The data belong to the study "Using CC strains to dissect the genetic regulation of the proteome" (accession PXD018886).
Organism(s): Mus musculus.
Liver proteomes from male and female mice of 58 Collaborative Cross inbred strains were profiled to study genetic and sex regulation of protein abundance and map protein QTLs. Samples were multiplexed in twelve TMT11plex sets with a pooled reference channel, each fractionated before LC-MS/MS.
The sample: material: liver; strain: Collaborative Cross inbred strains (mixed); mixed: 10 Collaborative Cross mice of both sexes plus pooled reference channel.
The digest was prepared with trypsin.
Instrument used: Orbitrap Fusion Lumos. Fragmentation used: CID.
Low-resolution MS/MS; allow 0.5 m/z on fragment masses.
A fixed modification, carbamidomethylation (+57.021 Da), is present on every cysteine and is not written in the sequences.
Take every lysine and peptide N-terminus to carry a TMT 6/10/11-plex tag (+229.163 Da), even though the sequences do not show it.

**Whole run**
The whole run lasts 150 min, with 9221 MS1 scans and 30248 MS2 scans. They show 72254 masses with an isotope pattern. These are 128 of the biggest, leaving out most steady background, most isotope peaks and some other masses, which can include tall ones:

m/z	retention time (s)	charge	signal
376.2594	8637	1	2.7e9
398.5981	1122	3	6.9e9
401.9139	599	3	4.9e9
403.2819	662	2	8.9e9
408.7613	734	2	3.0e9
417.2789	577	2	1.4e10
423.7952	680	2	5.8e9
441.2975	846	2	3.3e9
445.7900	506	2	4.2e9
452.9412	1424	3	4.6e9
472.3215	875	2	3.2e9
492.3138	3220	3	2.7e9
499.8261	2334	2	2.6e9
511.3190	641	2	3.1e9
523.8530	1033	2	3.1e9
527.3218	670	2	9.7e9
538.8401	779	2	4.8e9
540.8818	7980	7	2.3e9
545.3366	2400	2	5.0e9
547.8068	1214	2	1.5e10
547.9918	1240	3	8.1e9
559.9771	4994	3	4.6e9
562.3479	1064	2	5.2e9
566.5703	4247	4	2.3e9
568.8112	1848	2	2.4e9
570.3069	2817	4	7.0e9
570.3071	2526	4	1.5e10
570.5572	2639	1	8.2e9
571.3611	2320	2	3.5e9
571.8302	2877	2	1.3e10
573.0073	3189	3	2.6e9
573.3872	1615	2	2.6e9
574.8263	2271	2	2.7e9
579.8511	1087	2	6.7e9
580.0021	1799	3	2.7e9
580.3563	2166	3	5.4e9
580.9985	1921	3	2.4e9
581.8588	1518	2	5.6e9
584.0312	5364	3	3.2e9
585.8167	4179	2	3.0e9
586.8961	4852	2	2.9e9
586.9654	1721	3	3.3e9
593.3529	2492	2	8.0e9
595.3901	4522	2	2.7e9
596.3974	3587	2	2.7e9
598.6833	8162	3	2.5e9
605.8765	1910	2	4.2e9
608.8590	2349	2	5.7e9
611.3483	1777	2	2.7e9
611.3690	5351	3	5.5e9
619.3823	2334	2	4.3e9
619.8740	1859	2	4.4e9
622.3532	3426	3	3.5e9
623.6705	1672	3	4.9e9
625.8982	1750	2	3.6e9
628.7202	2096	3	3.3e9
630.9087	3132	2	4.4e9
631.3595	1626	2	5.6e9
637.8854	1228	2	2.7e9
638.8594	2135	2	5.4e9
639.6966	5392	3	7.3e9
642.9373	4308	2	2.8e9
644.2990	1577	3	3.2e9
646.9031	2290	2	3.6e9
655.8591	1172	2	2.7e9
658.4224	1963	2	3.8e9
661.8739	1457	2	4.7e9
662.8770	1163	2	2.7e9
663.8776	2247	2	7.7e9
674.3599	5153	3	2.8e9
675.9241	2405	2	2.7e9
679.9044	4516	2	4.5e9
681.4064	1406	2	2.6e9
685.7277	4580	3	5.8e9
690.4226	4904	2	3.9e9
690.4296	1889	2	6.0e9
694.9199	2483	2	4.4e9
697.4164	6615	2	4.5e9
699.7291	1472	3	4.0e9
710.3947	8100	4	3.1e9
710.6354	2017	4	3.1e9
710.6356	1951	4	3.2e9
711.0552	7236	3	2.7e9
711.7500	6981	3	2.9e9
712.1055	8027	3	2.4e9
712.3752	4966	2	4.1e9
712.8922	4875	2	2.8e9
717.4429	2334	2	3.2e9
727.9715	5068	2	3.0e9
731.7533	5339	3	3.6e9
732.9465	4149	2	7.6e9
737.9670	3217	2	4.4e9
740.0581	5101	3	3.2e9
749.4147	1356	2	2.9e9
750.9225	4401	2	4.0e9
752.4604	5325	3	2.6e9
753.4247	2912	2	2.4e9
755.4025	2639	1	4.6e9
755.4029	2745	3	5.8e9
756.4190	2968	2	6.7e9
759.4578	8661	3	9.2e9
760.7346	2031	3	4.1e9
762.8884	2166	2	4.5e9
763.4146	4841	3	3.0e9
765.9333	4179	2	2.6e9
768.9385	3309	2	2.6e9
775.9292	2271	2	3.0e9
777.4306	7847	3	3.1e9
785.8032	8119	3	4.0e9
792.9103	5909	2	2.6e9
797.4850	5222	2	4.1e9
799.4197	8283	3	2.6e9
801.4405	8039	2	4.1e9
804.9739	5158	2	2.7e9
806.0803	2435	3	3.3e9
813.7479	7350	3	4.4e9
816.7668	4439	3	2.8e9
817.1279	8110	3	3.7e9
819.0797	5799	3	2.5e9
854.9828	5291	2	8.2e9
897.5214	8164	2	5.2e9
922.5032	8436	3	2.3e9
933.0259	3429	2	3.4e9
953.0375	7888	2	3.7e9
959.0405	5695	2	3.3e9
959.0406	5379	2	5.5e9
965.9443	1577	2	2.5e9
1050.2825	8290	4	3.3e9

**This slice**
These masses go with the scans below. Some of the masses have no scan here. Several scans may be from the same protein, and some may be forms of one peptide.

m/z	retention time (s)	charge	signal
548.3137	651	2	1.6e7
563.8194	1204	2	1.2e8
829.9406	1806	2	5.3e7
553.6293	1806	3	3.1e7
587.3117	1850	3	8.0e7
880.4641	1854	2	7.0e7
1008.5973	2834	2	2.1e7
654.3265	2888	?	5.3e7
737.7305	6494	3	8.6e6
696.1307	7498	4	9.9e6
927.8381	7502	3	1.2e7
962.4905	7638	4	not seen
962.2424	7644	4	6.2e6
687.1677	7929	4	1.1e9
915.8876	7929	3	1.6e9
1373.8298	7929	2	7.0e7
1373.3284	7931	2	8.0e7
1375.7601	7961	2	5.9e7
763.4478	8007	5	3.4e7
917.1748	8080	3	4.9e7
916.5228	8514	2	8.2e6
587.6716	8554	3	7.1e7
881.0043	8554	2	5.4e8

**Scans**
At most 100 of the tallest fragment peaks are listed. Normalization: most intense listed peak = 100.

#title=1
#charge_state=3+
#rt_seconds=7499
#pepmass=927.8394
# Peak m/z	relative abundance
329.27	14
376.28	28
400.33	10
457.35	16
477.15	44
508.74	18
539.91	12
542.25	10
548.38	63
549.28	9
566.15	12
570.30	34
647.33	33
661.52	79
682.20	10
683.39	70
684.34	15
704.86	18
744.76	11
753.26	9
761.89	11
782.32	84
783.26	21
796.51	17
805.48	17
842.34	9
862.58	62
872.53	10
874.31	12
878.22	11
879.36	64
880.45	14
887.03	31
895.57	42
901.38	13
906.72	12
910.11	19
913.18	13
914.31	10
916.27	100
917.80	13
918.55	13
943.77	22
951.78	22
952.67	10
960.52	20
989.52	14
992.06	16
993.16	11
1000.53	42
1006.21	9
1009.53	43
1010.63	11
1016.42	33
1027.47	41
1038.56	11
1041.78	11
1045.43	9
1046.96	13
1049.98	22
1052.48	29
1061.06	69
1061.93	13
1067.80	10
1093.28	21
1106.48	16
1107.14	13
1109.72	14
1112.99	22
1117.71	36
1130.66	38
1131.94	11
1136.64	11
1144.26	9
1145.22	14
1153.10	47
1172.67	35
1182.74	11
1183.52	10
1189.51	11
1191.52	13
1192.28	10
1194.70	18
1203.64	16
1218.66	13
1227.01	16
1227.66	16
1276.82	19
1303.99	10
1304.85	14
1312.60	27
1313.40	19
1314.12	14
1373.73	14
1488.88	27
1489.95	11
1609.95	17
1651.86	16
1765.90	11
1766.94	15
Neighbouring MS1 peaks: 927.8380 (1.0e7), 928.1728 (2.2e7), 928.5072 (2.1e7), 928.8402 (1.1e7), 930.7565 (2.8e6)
Candidates:
#1 VAGLLVLNYSNDYNHW(+31.99)LATK, fairly high, 90%
Source protein: Carbamoyl-phosphate synthase [ammonia], mitochondrial (Cps1, Q8C196)
Fragment assignments: 782.32 b6 | 661.52 y4 | 683.39 b5 | 1061.06 b16^2+ | 879.36 y5 | 548.38 y3 | 1153.10 b18^2+ | 477.15 y2 | 1009.53 b8 | 895.57 b7 | 1000.53 y14^2+ | 1130.66 y7 | 1117.71 b17^2+ | 1172.67 b9 | 570.30 b4 | 1016.42 y6 | 647.33 y8^2+ | 887.03 y12^2+ | 376.28 y1 | 1488.88 b12 | 943.77 y13^2+ or b15-NH3^2+ | 1049.98 y15^2+ | 783.26 b6 13C | 1194.70 b19-H2O^2+ | 704.86 y9^2+ | 805.48 y11^2+ | 1106.48 y16^2+ | 1227.01 y19^2+ | 1203.64 b19^2+ | 1651.86 b13 | 457.35 b3 | 684.34 b5 13C | 329.27 b1 | 1373.73 b11 | 880.45 y5 13C | 1191.52 y18^2+ | 1489.95 b12 13C | 761.89 y10^2+ | 744.76 b12^2+ | 1765.90 b14 | 1010.63 b8 13C | 400.33 b2 | 549.28 y3 13C | 1144.26 b18-H2O^2+

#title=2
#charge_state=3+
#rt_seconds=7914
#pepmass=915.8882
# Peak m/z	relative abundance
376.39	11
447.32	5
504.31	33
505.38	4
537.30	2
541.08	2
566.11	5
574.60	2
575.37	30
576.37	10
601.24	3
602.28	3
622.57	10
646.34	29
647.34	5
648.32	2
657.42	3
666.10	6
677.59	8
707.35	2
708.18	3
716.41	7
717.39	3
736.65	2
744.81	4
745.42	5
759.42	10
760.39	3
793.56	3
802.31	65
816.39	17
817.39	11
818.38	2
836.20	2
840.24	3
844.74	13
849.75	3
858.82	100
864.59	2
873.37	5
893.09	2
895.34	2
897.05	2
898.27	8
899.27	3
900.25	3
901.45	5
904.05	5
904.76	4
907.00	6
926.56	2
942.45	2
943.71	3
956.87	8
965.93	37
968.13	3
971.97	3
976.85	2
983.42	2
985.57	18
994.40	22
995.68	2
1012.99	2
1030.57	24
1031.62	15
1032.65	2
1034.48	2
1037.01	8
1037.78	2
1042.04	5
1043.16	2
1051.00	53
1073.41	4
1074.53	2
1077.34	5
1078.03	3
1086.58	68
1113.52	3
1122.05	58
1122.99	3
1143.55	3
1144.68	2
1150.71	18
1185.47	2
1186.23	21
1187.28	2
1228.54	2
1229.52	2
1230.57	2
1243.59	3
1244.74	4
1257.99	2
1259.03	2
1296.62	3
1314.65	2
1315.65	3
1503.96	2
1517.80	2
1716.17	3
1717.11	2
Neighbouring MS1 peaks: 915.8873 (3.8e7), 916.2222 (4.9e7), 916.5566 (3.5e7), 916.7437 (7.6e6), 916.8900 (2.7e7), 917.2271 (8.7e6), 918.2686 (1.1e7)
Candidates:
#1 KEPLFGISTGNIITGLAAGAK, high, 99%
Source protein: Carbamoyl-phosphate synthase [ammonia], mitochondrial (Cps1, Q8C196)
Fragment assignments: 858.82 b12^2+ | 1086.58 b17^2+ | 802.31 b11^2+ | 1122.05 b18^2+ | 1051.00 b16^2+ | 965.93 b14^2+ | 504.31 y3 | 575.37 y4 | 646.34 y5 | 1030.57 y9 | 994.40 b15^2+ | 985.57 b15-NH3^2+ or b15-H2O^2+ | 816.39 y7 | 1031.62 y9 13C | 817.39 y7 13C | 376.39 y1 | 576.37 y4 13C | 622.57 b7^2+ | 759.42 y6 | 716.41 b2 | 447.32 y2 | 647.34 y5 13C | 505.38 y3 13C | 744.81 b10^2+ | 717.39 b2 13C | 760.39 y6 13C | 926.56 b4 | 1314.65 y12

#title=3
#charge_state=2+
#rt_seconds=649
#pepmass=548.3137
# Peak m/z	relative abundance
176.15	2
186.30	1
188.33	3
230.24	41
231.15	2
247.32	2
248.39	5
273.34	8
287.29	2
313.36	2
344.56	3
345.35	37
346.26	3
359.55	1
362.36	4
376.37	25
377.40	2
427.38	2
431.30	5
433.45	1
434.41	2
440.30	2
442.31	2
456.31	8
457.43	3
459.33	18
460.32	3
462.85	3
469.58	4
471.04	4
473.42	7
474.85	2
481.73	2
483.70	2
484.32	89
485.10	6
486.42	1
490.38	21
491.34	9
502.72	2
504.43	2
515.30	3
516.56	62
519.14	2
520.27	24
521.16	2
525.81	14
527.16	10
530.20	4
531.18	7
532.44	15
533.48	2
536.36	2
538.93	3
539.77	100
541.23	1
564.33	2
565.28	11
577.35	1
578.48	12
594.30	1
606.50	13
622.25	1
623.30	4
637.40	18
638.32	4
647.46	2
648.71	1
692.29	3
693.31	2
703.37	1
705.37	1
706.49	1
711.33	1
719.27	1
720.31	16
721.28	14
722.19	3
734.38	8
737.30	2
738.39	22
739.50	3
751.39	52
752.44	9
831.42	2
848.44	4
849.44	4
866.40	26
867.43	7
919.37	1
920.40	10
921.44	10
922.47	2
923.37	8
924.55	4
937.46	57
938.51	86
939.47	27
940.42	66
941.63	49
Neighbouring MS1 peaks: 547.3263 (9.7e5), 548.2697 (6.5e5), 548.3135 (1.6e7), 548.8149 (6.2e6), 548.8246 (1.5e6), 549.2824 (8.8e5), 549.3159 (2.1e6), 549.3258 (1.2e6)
Candidates: not identified

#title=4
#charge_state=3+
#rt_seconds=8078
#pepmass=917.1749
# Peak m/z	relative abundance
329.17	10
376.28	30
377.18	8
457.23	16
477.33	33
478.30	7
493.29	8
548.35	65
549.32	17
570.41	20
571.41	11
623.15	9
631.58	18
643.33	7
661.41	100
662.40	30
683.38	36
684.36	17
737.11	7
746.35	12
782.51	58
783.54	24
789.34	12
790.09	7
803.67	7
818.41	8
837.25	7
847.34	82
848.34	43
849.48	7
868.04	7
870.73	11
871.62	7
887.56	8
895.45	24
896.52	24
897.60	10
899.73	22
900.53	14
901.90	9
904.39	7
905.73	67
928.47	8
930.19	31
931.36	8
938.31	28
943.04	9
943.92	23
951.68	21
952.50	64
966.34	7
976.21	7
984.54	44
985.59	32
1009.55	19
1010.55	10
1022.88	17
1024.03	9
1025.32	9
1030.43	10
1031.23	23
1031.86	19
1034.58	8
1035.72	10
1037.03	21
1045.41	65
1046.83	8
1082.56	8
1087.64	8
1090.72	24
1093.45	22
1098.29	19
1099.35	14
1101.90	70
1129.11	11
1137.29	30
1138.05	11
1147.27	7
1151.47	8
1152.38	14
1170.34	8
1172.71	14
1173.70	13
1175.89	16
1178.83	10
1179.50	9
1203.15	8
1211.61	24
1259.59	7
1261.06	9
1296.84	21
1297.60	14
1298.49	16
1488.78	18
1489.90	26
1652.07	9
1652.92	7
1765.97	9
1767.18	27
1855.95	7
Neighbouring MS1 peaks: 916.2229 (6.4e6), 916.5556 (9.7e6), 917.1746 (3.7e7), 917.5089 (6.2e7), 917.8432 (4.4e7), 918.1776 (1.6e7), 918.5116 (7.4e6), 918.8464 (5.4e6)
Against scan 1, this peptide measures about 31.99 Da lighter. The peaks in common include scan 1's b8, b9, b12, b14, y1, y2, y3 and y4. Shifted by that mass, divided by the ion's charge: scan 1's b16^2+ to 1045.41, b17^2+ to 1101.90, b18^2+ to 1137.29, y5 to 847.34, y6 to 984.54.
Candidates:
#1 VAGLLVLNYSNDYNHWLATK, high, 99%
Source protein: Carbamoyl-phosphate synthase [ammonia], mitochondrial (Cps1, Q8C196)
Fragment assignments: 661.41 y4 | 847.34 y5 | 1101.90 b17^2+ | 548.35 y3 | 1045.41 b16^2+ | 952.50 b15^2+ | 782.51 b6 | 984.54 y6 | 848.34 y5 13C | 683.38 b5 | 477.33 y2 | 985.59 y6 13C | 1137.29 b18^2+ | 376.28 y1 | 662.40 y4 13C | 1090.72 y16^2+ | 783.54 b6 13C | 1211.61 y19^2+ | 895.45 b7 | 570.41 b4 | 1009.55 b8 | 631.58 y8^2+ | 1488.78 b12 | 549.32 y3 13C | 684.36 b5 13C | 457.23 b3 | 1175.89 y18^2+ | 1172.71 b9 | 789.34 y11^2+ | 746.35 y10^2+ | 1178.83 b19-H2O^2+ | 329.17 b1 | 1010.55 b8 13C | 1765.97 b14 | 943.04 b15-H2O^2+ | 377.18 y1 13C | 493.29 y6^2+ | 643.33 y4-H2O | 1147.27 y17^2+ | 478.30 y2 13C | 1259.59 b10

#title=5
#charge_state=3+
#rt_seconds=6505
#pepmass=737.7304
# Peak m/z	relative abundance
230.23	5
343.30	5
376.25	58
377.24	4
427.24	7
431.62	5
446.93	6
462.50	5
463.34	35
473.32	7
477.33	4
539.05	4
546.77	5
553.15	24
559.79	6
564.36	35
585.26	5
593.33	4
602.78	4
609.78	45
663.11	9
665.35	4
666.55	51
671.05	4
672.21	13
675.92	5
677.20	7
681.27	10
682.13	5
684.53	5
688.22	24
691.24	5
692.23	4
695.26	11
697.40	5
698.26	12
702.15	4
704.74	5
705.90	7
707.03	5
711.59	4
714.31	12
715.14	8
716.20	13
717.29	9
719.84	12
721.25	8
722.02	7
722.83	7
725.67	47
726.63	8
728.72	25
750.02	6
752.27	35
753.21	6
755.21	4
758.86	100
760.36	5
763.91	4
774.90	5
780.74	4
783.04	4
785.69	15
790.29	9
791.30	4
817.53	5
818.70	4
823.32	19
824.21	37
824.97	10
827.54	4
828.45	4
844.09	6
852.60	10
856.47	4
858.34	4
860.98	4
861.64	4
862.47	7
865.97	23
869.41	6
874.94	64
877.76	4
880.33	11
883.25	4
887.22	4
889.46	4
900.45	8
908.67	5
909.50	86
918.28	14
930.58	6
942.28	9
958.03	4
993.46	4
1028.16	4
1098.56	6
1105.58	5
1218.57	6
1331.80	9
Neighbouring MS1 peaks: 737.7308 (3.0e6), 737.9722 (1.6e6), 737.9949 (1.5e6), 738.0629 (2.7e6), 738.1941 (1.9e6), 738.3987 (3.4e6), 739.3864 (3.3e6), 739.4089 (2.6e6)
Candidates:
#1 DPETGVNYLIQGMTSK, high, 99%
Source protein: Peroxisomal coenzyme A diphosphatase NUDT7 (Nudt7, Q99P30)
Fragment assignments: 758.86 b12^2+ | 909.50 b15-H2O^2+ | 874.94 b14^2+ | 376.25 y1 | 666.55 b10^2+ | 609.78 b9^2+ | 824.21 b13^2+ | 564.36 y3 | 463.34 y2 | 752.27 y5 | 553.15 b3-H2O or b8^2+ | 865.97 b14-H2O^2+ | 918.28 b15^2+ | 672.21 b4 | 695.26 y4 | 880.33 y6 | 942.28 b7 | 1218.57 b9 | 753.21 y5 13C | 828.45 b6 | 993.46 y7 | 377.24 y1 13C

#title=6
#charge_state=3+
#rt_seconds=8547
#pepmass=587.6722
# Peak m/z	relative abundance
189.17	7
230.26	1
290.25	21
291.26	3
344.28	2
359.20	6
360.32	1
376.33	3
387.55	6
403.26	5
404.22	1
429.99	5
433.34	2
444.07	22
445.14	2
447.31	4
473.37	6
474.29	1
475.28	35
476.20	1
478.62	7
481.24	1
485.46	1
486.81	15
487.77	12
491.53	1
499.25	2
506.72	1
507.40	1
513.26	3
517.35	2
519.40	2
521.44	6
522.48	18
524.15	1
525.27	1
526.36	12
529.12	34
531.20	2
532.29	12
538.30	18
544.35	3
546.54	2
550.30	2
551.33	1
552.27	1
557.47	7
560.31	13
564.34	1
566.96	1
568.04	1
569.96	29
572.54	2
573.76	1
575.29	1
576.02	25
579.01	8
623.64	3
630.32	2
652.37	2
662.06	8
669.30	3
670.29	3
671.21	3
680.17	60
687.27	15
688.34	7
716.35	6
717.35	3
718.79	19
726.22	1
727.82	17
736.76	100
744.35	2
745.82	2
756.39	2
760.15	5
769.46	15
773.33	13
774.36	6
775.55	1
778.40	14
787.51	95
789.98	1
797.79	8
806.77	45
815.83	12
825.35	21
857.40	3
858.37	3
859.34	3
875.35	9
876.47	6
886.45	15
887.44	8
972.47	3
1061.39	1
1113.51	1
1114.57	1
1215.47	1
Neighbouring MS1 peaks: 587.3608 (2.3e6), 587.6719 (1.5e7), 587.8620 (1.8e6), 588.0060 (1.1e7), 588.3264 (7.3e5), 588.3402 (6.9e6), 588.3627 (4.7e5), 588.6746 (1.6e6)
Candidates:
#1 EPLFGISTGNIITGL, fairly high, 90%
Source protein: Carbamoyl-phosphate synthase [ammonia], mitochondrial (Cps1, Q8C196)
Fragment assignments: 736.76 b12^2+ | 680.17 b11^2+ | 806.77 b14-H2O^2+ | 529.12 b8-H2O^2+ | 290.25 y3 | 538.30 b8^2+ | 886.45 b6 | 687.27 y7 | 773.33 b5 | 815.83 b14^2+ | 875.35 y9 | 887.44 b6 13C | 189.17 y2 | 688.34 y7 13C | 876.47 y9 13C | 774.36 b5 13C | 716.35 b4 | 359.20 b1 | 403.26 y4 | 717.35 b4 13C | 857.40 y9-H2O | 669.30 y7-H2O | 404.22 y4 13C | 360.32 b1 13C

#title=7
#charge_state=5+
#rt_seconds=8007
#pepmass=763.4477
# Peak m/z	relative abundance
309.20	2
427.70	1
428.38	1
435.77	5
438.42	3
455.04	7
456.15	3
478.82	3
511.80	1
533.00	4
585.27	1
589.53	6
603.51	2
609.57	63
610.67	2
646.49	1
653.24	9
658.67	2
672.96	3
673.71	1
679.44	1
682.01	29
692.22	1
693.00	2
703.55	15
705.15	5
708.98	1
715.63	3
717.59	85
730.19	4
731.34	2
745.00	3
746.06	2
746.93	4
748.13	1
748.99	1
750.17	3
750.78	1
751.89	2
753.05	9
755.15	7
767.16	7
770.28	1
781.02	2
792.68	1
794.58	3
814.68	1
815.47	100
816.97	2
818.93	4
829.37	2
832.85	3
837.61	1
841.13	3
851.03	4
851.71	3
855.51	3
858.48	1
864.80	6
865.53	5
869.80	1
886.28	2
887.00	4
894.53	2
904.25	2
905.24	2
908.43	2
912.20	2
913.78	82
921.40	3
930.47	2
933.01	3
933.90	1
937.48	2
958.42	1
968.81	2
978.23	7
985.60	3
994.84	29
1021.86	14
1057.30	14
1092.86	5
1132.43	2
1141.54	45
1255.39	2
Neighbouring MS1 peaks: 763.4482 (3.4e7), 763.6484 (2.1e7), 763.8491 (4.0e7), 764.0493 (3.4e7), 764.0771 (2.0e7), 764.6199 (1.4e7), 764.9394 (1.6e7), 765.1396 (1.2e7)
Candidates:
#1 GVAGALRPLLQGAVPAASEPPVLDVKRPFLCR, high, 99%
Source protein: Cytochrome b-c1 complex subunit Rieske, mitochondrial (Uqcrfs1, Q9CR68)
Fragment assignments: 815.47 b15^2+ | 717.59 b13^2+ | 913.78 y13^2+ | 1141.54 b22^2+ or y18^2+ | 994.84 b19^2+ | 682.01 b12^2+ | 1021.86 y15^2+ | 1057.30 y16^2+ | 653.24 y8^2+ or b11^2+ | 978.23 y14^2+ | 589.53 b10^2+ | 1092.86 y17^2+ | 851.03 b16^2+ | 533.00 b9^2+

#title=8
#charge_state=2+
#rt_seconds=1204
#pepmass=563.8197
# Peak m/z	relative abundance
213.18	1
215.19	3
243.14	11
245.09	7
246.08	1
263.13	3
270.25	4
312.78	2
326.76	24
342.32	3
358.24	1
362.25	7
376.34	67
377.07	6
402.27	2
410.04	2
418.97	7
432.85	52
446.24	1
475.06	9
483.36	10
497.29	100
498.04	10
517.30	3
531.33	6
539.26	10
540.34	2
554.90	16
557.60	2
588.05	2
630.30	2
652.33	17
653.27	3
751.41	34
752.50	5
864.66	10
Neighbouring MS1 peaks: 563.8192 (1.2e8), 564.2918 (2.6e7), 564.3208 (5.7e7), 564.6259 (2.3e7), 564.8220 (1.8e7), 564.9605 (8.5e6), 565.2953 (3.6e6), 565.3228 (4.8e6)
Candidates:
#1 TAHIVLED, high, 99%
Source protein: Carbamoyl-phosphate synthase [ammonia], mitochondrial (Cps1, Q8C196)
Fragment assignments: 497.29 b7^2+ | 376.34 y3 or b5^2+ | 432.85 b6^2+ | 751.41 b5 | 326.76 b4^2+ | 652.33 b4 | 554.90 precursor-H2O^2+ | 864.66 b6 | 539.26 b3 | 475.06 y4 | 245.09 y2-H2O | 752.50 b5 13C | 653.27 b4 13C | 263.13 y2 | 402.27 b2 | 540.34 b3 13C

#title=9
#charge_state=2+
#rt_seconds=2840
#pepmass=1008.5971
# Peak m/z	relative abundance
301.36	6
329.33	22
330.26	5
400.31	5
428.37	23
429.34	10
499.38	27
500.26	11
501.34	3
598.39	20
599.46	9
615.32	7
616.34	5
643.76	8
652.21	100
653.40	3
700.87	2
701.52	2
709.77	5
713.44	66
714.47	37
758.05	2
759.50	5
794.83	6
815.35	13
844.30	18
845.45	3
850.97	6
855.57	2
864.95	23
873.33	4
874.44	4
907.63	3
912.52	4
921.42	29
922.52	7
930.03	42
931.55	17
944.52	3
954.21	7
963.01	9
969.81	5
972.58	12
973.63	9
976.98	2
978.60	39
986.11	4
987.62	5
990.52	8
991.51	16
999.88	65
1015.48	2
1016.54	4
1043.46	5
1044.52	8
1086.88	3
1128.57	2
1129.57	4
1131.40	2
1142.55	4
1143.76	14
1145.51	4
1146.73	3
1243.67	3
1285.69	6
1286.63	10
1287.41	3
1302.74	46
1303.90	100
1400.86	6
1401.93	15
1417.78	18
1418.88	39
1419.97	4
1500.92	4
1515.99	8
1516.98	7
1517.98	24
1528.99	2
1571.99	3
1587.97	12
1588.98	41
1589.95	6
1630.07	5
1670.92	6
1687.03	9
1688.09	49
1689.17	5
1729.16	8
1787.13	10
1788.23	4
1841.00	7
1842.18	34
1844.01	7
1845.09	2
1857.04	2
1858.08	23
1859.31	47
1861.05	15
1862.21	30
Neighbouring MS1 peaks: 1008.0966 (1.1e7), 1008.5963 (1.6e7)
Candidates:
#1 VVAVDCGIKN(+0.98)NVIR, medium, 65%
#2 VVAVDCGIKNN(+0.98)VIR, very low, 20%
Source protein: Carbamoyl-phosphate synthase [ammonia], mitochondrial (Cps1, Q8C196)
Fragment assignments for the first candidate: 1303.90 y9 | 713.44 b5 | 999.88 precursor-H2O^2+ | 1688.09 y13 | 1588.98 y12 | 1418.88 y10 | 714.47 b5 13C | 1842.18 b13 | 499.38 b3 | 1517.98 y11 | 428.37 b2 | 329.33 b1 | 598.39 b4 or y5-H2O | 1401.93 y10-NH3 | 1143.76 y8 | 500.26 b3 13C | 1729.16 b12 | 1515.99 b10 | 1516.98 b10 13C | 1670.92 y13-NH3 | 301.36 a1 | 1589.95 y12 13C | 1689.17 y13 13C | 400.31 a2 | 1630.07 b11 | 759.50 y11^2+ | 912.52 b7-H2O | 1500.92 y11-NH3 | 1419.97 y10 13C | 1571.99 y12-NH3 | 1086.88 y7 | 855.57 b6-H2O

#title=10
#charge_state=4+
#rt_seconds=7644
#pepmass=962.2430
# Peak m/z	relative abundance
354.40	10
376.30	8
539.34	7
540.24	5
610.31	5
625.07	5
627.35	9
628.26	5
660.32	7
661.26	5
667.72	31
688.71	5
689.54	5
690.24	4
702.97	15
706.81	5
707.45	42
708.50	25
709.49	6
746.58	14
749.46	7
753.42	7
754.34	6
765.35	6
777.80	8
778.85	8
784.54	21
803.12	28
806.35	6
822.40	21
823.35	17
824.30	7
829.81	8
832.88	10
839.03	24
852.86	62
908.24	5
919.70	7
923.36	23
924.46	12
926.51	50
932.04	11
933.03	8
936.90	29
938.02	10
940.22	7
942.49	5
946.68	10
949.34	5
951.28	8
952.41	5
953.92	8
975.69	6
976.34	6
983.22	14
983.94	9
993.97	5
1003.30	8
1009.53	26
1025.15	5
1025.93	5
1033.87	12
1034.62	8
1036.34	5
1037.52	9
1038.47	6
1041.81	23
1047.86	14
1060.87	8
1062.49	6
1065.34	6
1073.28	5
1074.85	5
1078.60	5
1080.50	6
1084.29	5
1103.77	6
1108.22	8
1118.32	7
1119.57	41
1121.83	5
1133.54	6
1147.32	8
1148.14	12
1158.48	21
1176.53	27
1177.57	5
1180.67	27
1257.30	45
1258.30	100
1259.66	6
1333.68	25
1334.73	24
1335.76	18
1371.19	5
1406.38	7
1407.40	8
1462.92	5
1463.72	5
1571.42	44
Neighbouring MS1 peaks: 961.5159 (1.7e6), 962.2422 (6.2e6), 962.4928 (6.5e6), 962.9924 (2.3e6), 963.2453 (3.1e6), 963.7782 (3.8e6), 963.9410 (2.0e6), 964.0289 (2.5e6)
Candidates:
#1 GYSFGHPSSVAGEVVFNTGLGGYPEALTDPAYK, high, 99%
Source protein: Carbamoyl-phosphate synthase [ammonia], mitochondrial (Cps1, Q8C196)
Fragment assignments: 852.86 b15^2+ | 1257.30 b23^2+ | 707.45 y4 | 667.72 y10^2+ | 803.12 b14^2+ | 1333.68 y10 | 708.50 y4 13C | 1334.73 y10 13C | 923.36 y6 | 822.40 y5 | 983.22 b17^2+ | 1033.87 b18^2+ | 924.46 y6 13C | 354.40 y4^2+ | 1147.32 b21^2+ | 376.30 y1 | 539.34 y2 | 1062.49 b8 | 1121.83 y19^2+ | 610.31 y3

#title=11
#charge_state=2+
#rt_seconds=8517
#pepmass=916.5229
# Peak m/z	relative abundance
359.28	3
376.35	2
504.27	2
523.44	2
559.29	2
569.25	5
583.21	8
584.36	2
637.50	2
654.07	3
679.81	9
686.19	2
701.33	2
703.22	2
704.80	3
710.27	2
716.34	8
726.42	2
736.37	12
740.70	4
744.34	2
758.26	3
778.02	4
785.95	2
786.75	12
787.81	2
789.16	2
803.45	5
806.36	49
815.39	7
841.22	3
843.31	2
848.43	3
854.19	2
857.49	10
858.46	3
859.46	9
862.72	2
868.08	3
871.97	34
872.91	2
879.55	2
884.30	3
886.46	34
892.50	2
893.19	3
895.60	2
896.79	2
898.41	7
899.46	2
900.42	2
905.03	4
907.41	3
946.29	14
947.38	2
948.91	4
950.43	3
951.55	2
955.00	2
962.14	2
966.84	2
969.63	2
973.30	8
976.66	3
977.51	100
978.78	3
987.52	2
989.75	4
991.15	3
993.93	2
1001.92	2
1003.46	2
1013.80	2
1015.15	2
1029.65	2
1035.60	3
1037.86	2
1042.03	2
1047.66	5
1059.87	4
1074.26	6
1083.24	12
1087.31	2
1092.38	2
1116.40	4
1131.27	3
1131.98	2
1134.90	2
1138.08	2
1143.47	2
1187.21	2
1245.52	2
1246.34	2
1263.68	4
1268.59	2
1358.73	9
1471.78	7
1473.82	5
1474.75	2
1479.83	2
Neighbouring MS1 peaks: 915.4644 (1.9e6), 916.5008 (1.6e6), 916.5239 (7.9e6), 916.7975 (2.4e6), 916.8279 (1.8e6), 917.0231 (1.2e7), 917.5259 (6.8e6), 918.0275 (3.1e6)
Relative to scan 6, this peptide measures about 71.04 Da heavier. The peaks in common include that scan's b1, b4 and b6. Shifted by that mass: scan 6's y9 to 946.29 (y10 here).
Candidates:
#1 EPLFGISTGNIITGLA, high, 99%
Source protein: Carbamoyl-phosphate synthase [ammonia], mitochondrial (Cps1, Q8C196)
Fragment assignments: 886.46 b6 | 946.29 y10 | 1358.73 b11 | 859.46 y9 | 716.34 b4 | 1471.78 b12 | 1473.82 y15 | 569.25 b3 | 1263.68 y13 | 907.41 precursor-H2O^2+ | 359.28 b1 | 1474.75 y15 13C | 947.38 y10 13C

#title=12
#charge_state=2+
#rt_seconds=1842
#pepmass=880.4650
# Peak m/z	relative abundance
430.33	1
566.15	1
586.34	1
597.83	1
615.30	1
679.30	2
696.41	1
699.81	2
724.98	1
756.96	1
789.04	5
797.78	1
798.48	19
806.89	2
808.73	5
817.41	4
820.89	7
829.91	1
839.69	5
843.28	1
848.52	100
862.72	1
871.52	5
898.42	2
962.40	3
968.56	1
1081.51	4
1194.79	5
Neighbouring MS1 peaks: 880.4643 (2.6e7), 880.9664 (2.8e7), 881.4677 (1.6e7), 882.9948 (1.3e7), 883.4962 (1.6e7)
Candidates:
#1 AERPDGLILGM(+15.99)GGQT, high, 99%
Source protein: Carbamoyl-phosphate synthase [ammonia], mitochondrial (Cps1, Q8C196)
Fragment assignments: 798.48 b5 | 820.89 b14^2+ | 871.52 precursor-H2O^2+ | 1194.79 b9 | 1081.51 b8 | 962.40 y10

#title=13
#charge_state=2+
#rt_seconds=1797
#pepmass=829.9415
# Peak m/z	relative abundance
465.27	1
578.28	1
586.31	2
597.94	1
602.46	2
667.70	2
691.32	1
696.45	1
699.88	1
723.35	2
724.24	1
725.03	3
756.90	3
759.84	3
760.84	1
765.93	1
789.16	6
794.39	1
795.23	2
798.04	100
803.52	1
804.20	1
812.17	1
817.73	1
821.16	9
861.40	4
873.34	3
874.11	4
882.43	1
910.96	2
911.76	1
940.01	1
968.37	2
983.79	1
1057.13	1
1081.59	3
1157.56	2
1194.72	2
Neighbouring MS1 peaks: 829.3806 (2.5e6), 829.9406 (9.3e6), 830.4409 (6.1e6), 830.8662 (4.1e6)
Relative to scan 12, the neutral mass is about 101.05 Da lighter. Recurring here: that scan's b5, b8 and b9. Moved by the same mass: scan 12's y10 to 861.40 (y9 here).
Candidates:
#1 AERPDGLILGM(+15.99)GGQ, high, 99%
Source protein: Carbamoyl-phosphate synthase [ammonia], mitochondrial (Cps1, Q8C196)
Fragment assignments: 798.04 b5 | 821.16 precursor-H2O^2+ | 861.40 y9 | 1081.59 b8 | 756.90 b13^2+ | 1194.72 b9

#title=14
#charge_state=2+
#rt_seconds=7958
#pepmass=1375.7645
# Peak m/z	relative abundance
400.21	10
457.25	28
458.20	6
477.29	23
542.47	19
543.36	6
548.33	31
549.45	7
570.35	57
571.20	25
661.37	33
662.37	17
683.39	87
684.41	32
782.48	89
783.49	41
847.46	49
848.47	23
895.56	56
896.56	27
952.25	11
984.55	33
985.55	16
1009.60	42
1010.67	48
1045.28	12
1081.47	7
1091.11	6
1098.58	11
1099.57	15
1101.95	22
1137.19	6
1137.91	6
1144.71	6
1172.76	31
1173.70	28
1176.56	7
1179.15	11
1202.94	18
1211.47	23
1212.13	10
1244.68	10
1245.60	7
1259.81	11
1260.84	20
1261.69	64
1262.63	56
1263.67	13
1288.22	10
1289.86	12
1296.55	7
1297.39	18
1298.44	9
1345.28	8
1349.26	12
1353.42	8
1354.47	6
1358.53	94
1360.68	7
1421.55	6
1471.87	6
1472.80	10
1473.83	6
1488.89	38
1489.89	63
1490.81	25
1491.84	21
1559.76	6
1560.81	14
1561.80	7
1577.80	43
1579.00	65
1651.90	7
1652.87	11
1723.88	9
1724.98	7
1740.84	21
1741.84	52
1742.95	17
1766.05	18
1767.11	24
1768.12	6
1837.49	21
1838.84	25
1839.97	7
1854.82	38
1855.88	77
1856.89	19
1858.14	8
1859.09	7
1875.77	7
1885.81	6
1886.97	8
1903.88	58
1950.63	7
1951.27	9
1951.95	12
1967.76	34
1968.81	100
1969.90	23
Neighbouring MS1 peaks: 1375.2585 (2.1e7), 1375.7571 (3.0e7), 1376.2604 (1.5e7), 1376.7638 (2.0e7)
Candidates:
#1 VAGLLVLNYSNDYNHWLATK with an M+1 precursor, low, 40%
#2 VAGLLVLN(+0.98)YSNDYNHWLATK, very low, 35%
#3 VAGLLVLNYSNDYN(+0.98)HWLATK, very low, 20%
The 1 Da shift has two readings: isotope or deamidation.
Source protein: Carbamoyl-phosphate synthase [ammonia], mitochondrial (Cps1, Q8C196)
Fragment assignments for the first candidate: 782.48 b6 | 683.39 b5 | 1261.69 y8 | 570.35 b4 | 1262.63 y8 13C | 895.56 b7 | 847.46 y5 | 1577.80 y11 | 1009.60 b8 | 783.49 b6 13C | 1854.82 y13 | 1488.89 b12 | 1967.76 y14 | 984.55 y6 | 661.37 y4 | 684.41 b5 13C | 1172.76 b9 | 548.33 y3 | 457.25 b3 | 1173.70 b9 13C | 896.56 b7 13C | 571.20 b4 13C | 848.47 y5 13C | 477.29 y2 | 1740.84 y12 | 662.37 y4 13C | 985.55 y6 13C | 1560.81 y11-NH3 | 1098.58 y7 | 1259.81 b10 | 1472.80 y10-H2O | 400.21 b2 | 1244.68 y8-NH3 | 1723.88 y12-NH3 | 1886.97 b15-NH3 13C | 549.45 y3 13C | 1651.90 b13 | 1561.80 y11-NH3 13C | 1245.60 y8-NH3 13C | 1724.98 y12-NH3 13C | 458.20 b3 13C | 1559.76 y11-H2O | 1885.81 b15-NH3 | 1144.71 a9 | 1471.87 b12-NH3 | 1473.83 y10-H2O 13C | 1137.19 b18^2+

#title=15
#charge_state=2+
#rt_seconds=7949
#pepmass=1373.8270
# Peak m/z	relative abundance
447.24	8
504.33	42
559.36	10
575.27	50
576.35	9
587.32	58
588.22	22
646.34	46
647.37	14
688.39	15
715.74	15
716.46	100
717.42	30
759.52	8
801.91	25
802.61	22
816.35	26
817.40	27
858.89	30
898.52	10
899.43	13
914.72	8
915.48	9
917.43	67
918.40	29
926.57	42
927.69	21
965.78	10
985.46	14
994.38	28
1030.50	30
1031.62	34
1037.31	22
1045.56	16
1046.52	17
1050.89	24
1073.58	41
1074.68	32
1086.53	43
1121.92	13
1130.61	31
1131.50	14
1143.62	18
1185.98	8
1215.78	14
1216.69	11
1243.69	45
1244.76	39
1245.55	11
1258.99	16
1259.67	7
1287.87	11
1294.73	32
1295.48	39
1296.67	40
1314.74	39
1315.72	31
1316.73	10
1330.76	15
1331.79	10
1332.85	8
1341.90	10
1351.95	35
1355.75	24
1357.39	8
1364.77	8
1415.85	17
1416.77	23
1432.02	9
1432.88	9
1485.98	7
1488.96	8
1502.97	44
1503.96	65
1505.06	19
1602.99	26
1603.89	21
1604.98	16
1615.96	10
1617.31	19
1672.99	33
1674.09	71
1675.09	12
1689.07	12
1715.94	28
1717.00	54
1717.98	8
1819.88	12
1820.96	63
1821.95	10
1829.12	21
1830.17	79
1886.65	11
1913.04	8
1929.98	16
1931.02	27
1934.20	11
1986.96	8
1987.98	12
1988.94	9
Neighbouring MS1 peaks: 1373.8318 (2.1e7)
Compared with scan 2, this peptide measures about 1.00 Da heavier. The peaks in common include that scan's b11^2+, y2, y3, y4, y5, y6, y7 and y9.
Candidates:
#1 KEPLFGISTGN(+0.98)IITGLAAGAK, low, 60%
#2 KEPLFGISTGNIITGLAAGAK with an M+1 precursor, very low, 30%
The 1 Da shift has two readings: isotope or deamidation.
Source protein: Carbamoyl-phosphate synthase [ammonia], mitochondrial (Cps1, Q8C196)
Fragment assignments for the first candidate: 716.46 b2 | 1830.17 b13 | 1674.09 y16 | 917.43 y8 | 1503.96 y14 | 1820.96 y17 | 587.32 b1 | 1717.00 b12 | 575.27 y4 | 646.34 y5 | 1243.69 b7 | 504.33 y3 | 926.57 b4 | 1073.58 b5 | 1244.76 b7 13C | 1074.68 b5 13C | 1130.61 b6 | 1315.72 y12 | 717.42 b2 13C | 1030.50 y9 | 918.40 y8 13C | 1931.02 b14 | 816.35 y7 | 1416.77 y13 | 802.61 b11^2+ | 588.22 b1 13C | 927.69 b4 13C | 1505.06 y14 13C | 1143.62 y10 | 1045.56 a5 | 1330.76 b8 | 688.39 a2 | 1215.78 a7 | 1131.50 b6 13C | 647.37 y5 13C | 1675.09 y16 13C | 1987.98 b15 | 1934.20 y18 | 559.36 a1 | 898.52 a4 | 1331.79 b8 13C | 1821.95 y17 13C | 1316.73 y12 13C | 1988.94 b15 13C | 576.35 y4 13C | 915.48 b13^2+ | 1717.98 b12 13C | 1488.96 b10 | 1913.04 b14-H2O | 1364.77 precursor-H2O^2+ | 759.52 y6 | 447.24 y2 | 1485.98 y14-H2O

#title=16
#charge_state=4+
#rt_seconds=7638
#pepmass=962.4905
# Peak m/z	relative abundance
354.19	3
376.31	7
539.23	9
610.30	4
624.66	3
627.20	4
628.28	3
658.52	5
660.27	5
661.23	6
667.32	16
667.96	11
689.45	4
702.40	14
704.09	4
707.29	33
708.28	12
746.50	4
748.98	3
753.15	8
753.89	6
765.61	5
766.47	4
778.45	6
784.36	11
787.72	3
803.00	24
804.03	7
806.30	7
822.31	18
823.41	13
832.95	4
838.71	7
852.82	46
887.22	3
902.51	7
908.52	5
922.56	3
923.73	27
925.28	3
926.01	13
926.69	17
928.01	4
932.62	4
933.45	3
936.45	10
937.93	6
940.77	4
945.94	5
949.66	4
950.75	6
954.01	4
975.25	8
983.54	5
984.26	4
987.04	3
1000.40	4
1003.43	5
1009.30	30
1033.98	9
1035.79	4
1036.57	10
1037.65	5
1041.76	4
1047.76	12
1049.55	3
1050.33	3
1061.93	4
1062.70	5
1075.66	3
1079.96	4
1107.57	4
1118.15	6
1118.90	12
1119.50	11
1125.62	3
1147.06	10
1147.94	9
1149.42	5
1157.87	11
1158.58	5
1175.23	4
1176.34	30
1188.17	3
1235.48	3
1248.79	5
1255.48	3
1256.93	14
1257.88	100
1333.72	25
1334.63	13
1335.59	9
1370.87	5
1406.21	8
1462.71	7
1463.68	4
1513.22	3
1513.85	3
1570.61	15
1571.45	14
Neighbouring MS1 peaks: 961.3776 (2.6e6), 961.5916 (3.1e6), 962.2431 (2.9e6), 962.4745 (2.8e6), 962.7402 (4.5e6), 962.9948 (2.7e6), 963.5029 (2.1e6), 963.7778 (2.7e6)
Compared with scan 10, this peptide measures about 0.99 Da heavier. Shared peaks include scan 10's b17^2+, b18^2+, y1, y2, y3, y4, y5 and y10.
Candidates:
#1 GYSFGHPSSVAGEVVFN(+0.98)TGLGGYPEALTDPAYK, medium, 80%
Source protein: Carbamoyl-phosphate synthase [ammonia], mitochondrial (Cps1, Q8C196), if the peptide is right
Fragment assignments: 1257.88 b23^2+ | 852.82 b15^2+ | 707.29 y4 | 1176.34 b22^2+ | 1333.72 y10 | 803.00 b14^2+ | 822.31 y5 | 667.32 y10^2+ or b4-NH3 | 1570.61 b29^2+ | 1334.63 y10 13C | 926.01 b16^2+ | 1118.90 b20^2+ | 708.28 y4 13C | 1036.57 y7 | 1033.98 b18^2+ | 539.23 y2 | 1406.21 b26^2+ | 376.31 y1 | 1462.71 b27^2+ | 983.54 b17^2+ | 1037.65 y7 13C | 1149.42 b9 | 610.30 y3 | 1107.57 y8 | 1513.22 b28^2+

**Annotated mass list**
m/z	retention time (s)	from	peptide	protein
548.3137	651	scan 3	unassigned	-
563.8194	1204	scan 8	TAHIVLED	Cps1
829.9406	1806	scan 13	AERPDGLILGM(+15.99)GGQ	Cps1
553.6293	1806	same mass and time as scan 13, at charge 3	AERPDGLILGM(+15.99)GGQ	Cps1
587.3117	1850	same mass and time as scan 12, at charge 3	AERPDGLILGM(+15.99)GGQT	Cps1
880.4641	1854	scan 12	AERPDGLILGM(+15.99)GGQT	Cps1
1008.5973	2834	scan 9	VVAVDCGIKN(+0.98)NVIR (uncertain)	Cps1
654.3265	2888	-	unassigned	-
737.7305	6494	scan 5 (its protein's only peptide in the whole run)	DPETGVNYLIQGMTSK	Nudt7 (rests on one peptide)
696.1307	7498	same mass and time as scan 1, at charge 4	VAGLLVLNYSNDYNHW(+31.99)LATK	Cps1
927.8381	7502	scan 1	VAGLLVLNYSNDYNHW(+31.99)LATK	Cps1
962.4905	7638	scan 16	GYSFGHPSSVAGEVVFN(+0.98)TGLGGYPEALTDPAYK (uncertain)	Cps1, if the peptide is right
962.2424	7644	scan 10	GYSFGHPSSVAGEVVFNTGLGGYPEALTDPAYK	Cps1
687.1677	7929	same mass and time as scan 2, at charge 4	KEPLFGISTGNIITGLAAGAK	Cps1
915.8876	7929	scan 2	KEPLFGISTGNIITGLAAGAK	Cps1
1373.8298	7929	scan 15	KEPLFGISTGN(+0.98)IITGLAAGAK (uncertain)	Cps1
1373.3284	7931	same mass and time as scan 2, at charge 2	KEPLFGISTGNIITGLAAGAK	Cps1
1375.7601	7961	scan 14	VAGLLVLNYSNDYNHWLATK with an M+1 precursor (uncertain)	Cps1
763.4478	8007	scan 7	GVAGALRPLLQGAVPAASEPPVLDVKRPFLCR	Uqcrfs1
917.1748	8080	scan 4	VAGLLVLNYSNDYNHWLATK	Cps1
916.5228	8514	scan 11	EPLFGISTGNIITGLA	Cps1
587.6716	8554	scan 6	EPLFGISTGNIITGL	Cps1
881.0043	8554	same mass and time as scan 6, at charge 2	EPLFGISTGNIITGL	Cps1

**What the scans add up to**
- Scans 1, 2, 4, 6, 8, 9, 10, 11, 12, 13, 14 and 15: 9 peptides of Carbamoyl-phosphate synthase [ammonia], mitochondrial (Cps1, Q8C196). These scans cover residues 45-52, 58-90, 128-147, 220-233, 287-307 and 498-512 of its 1500 residues. Scan 16 may belong here too.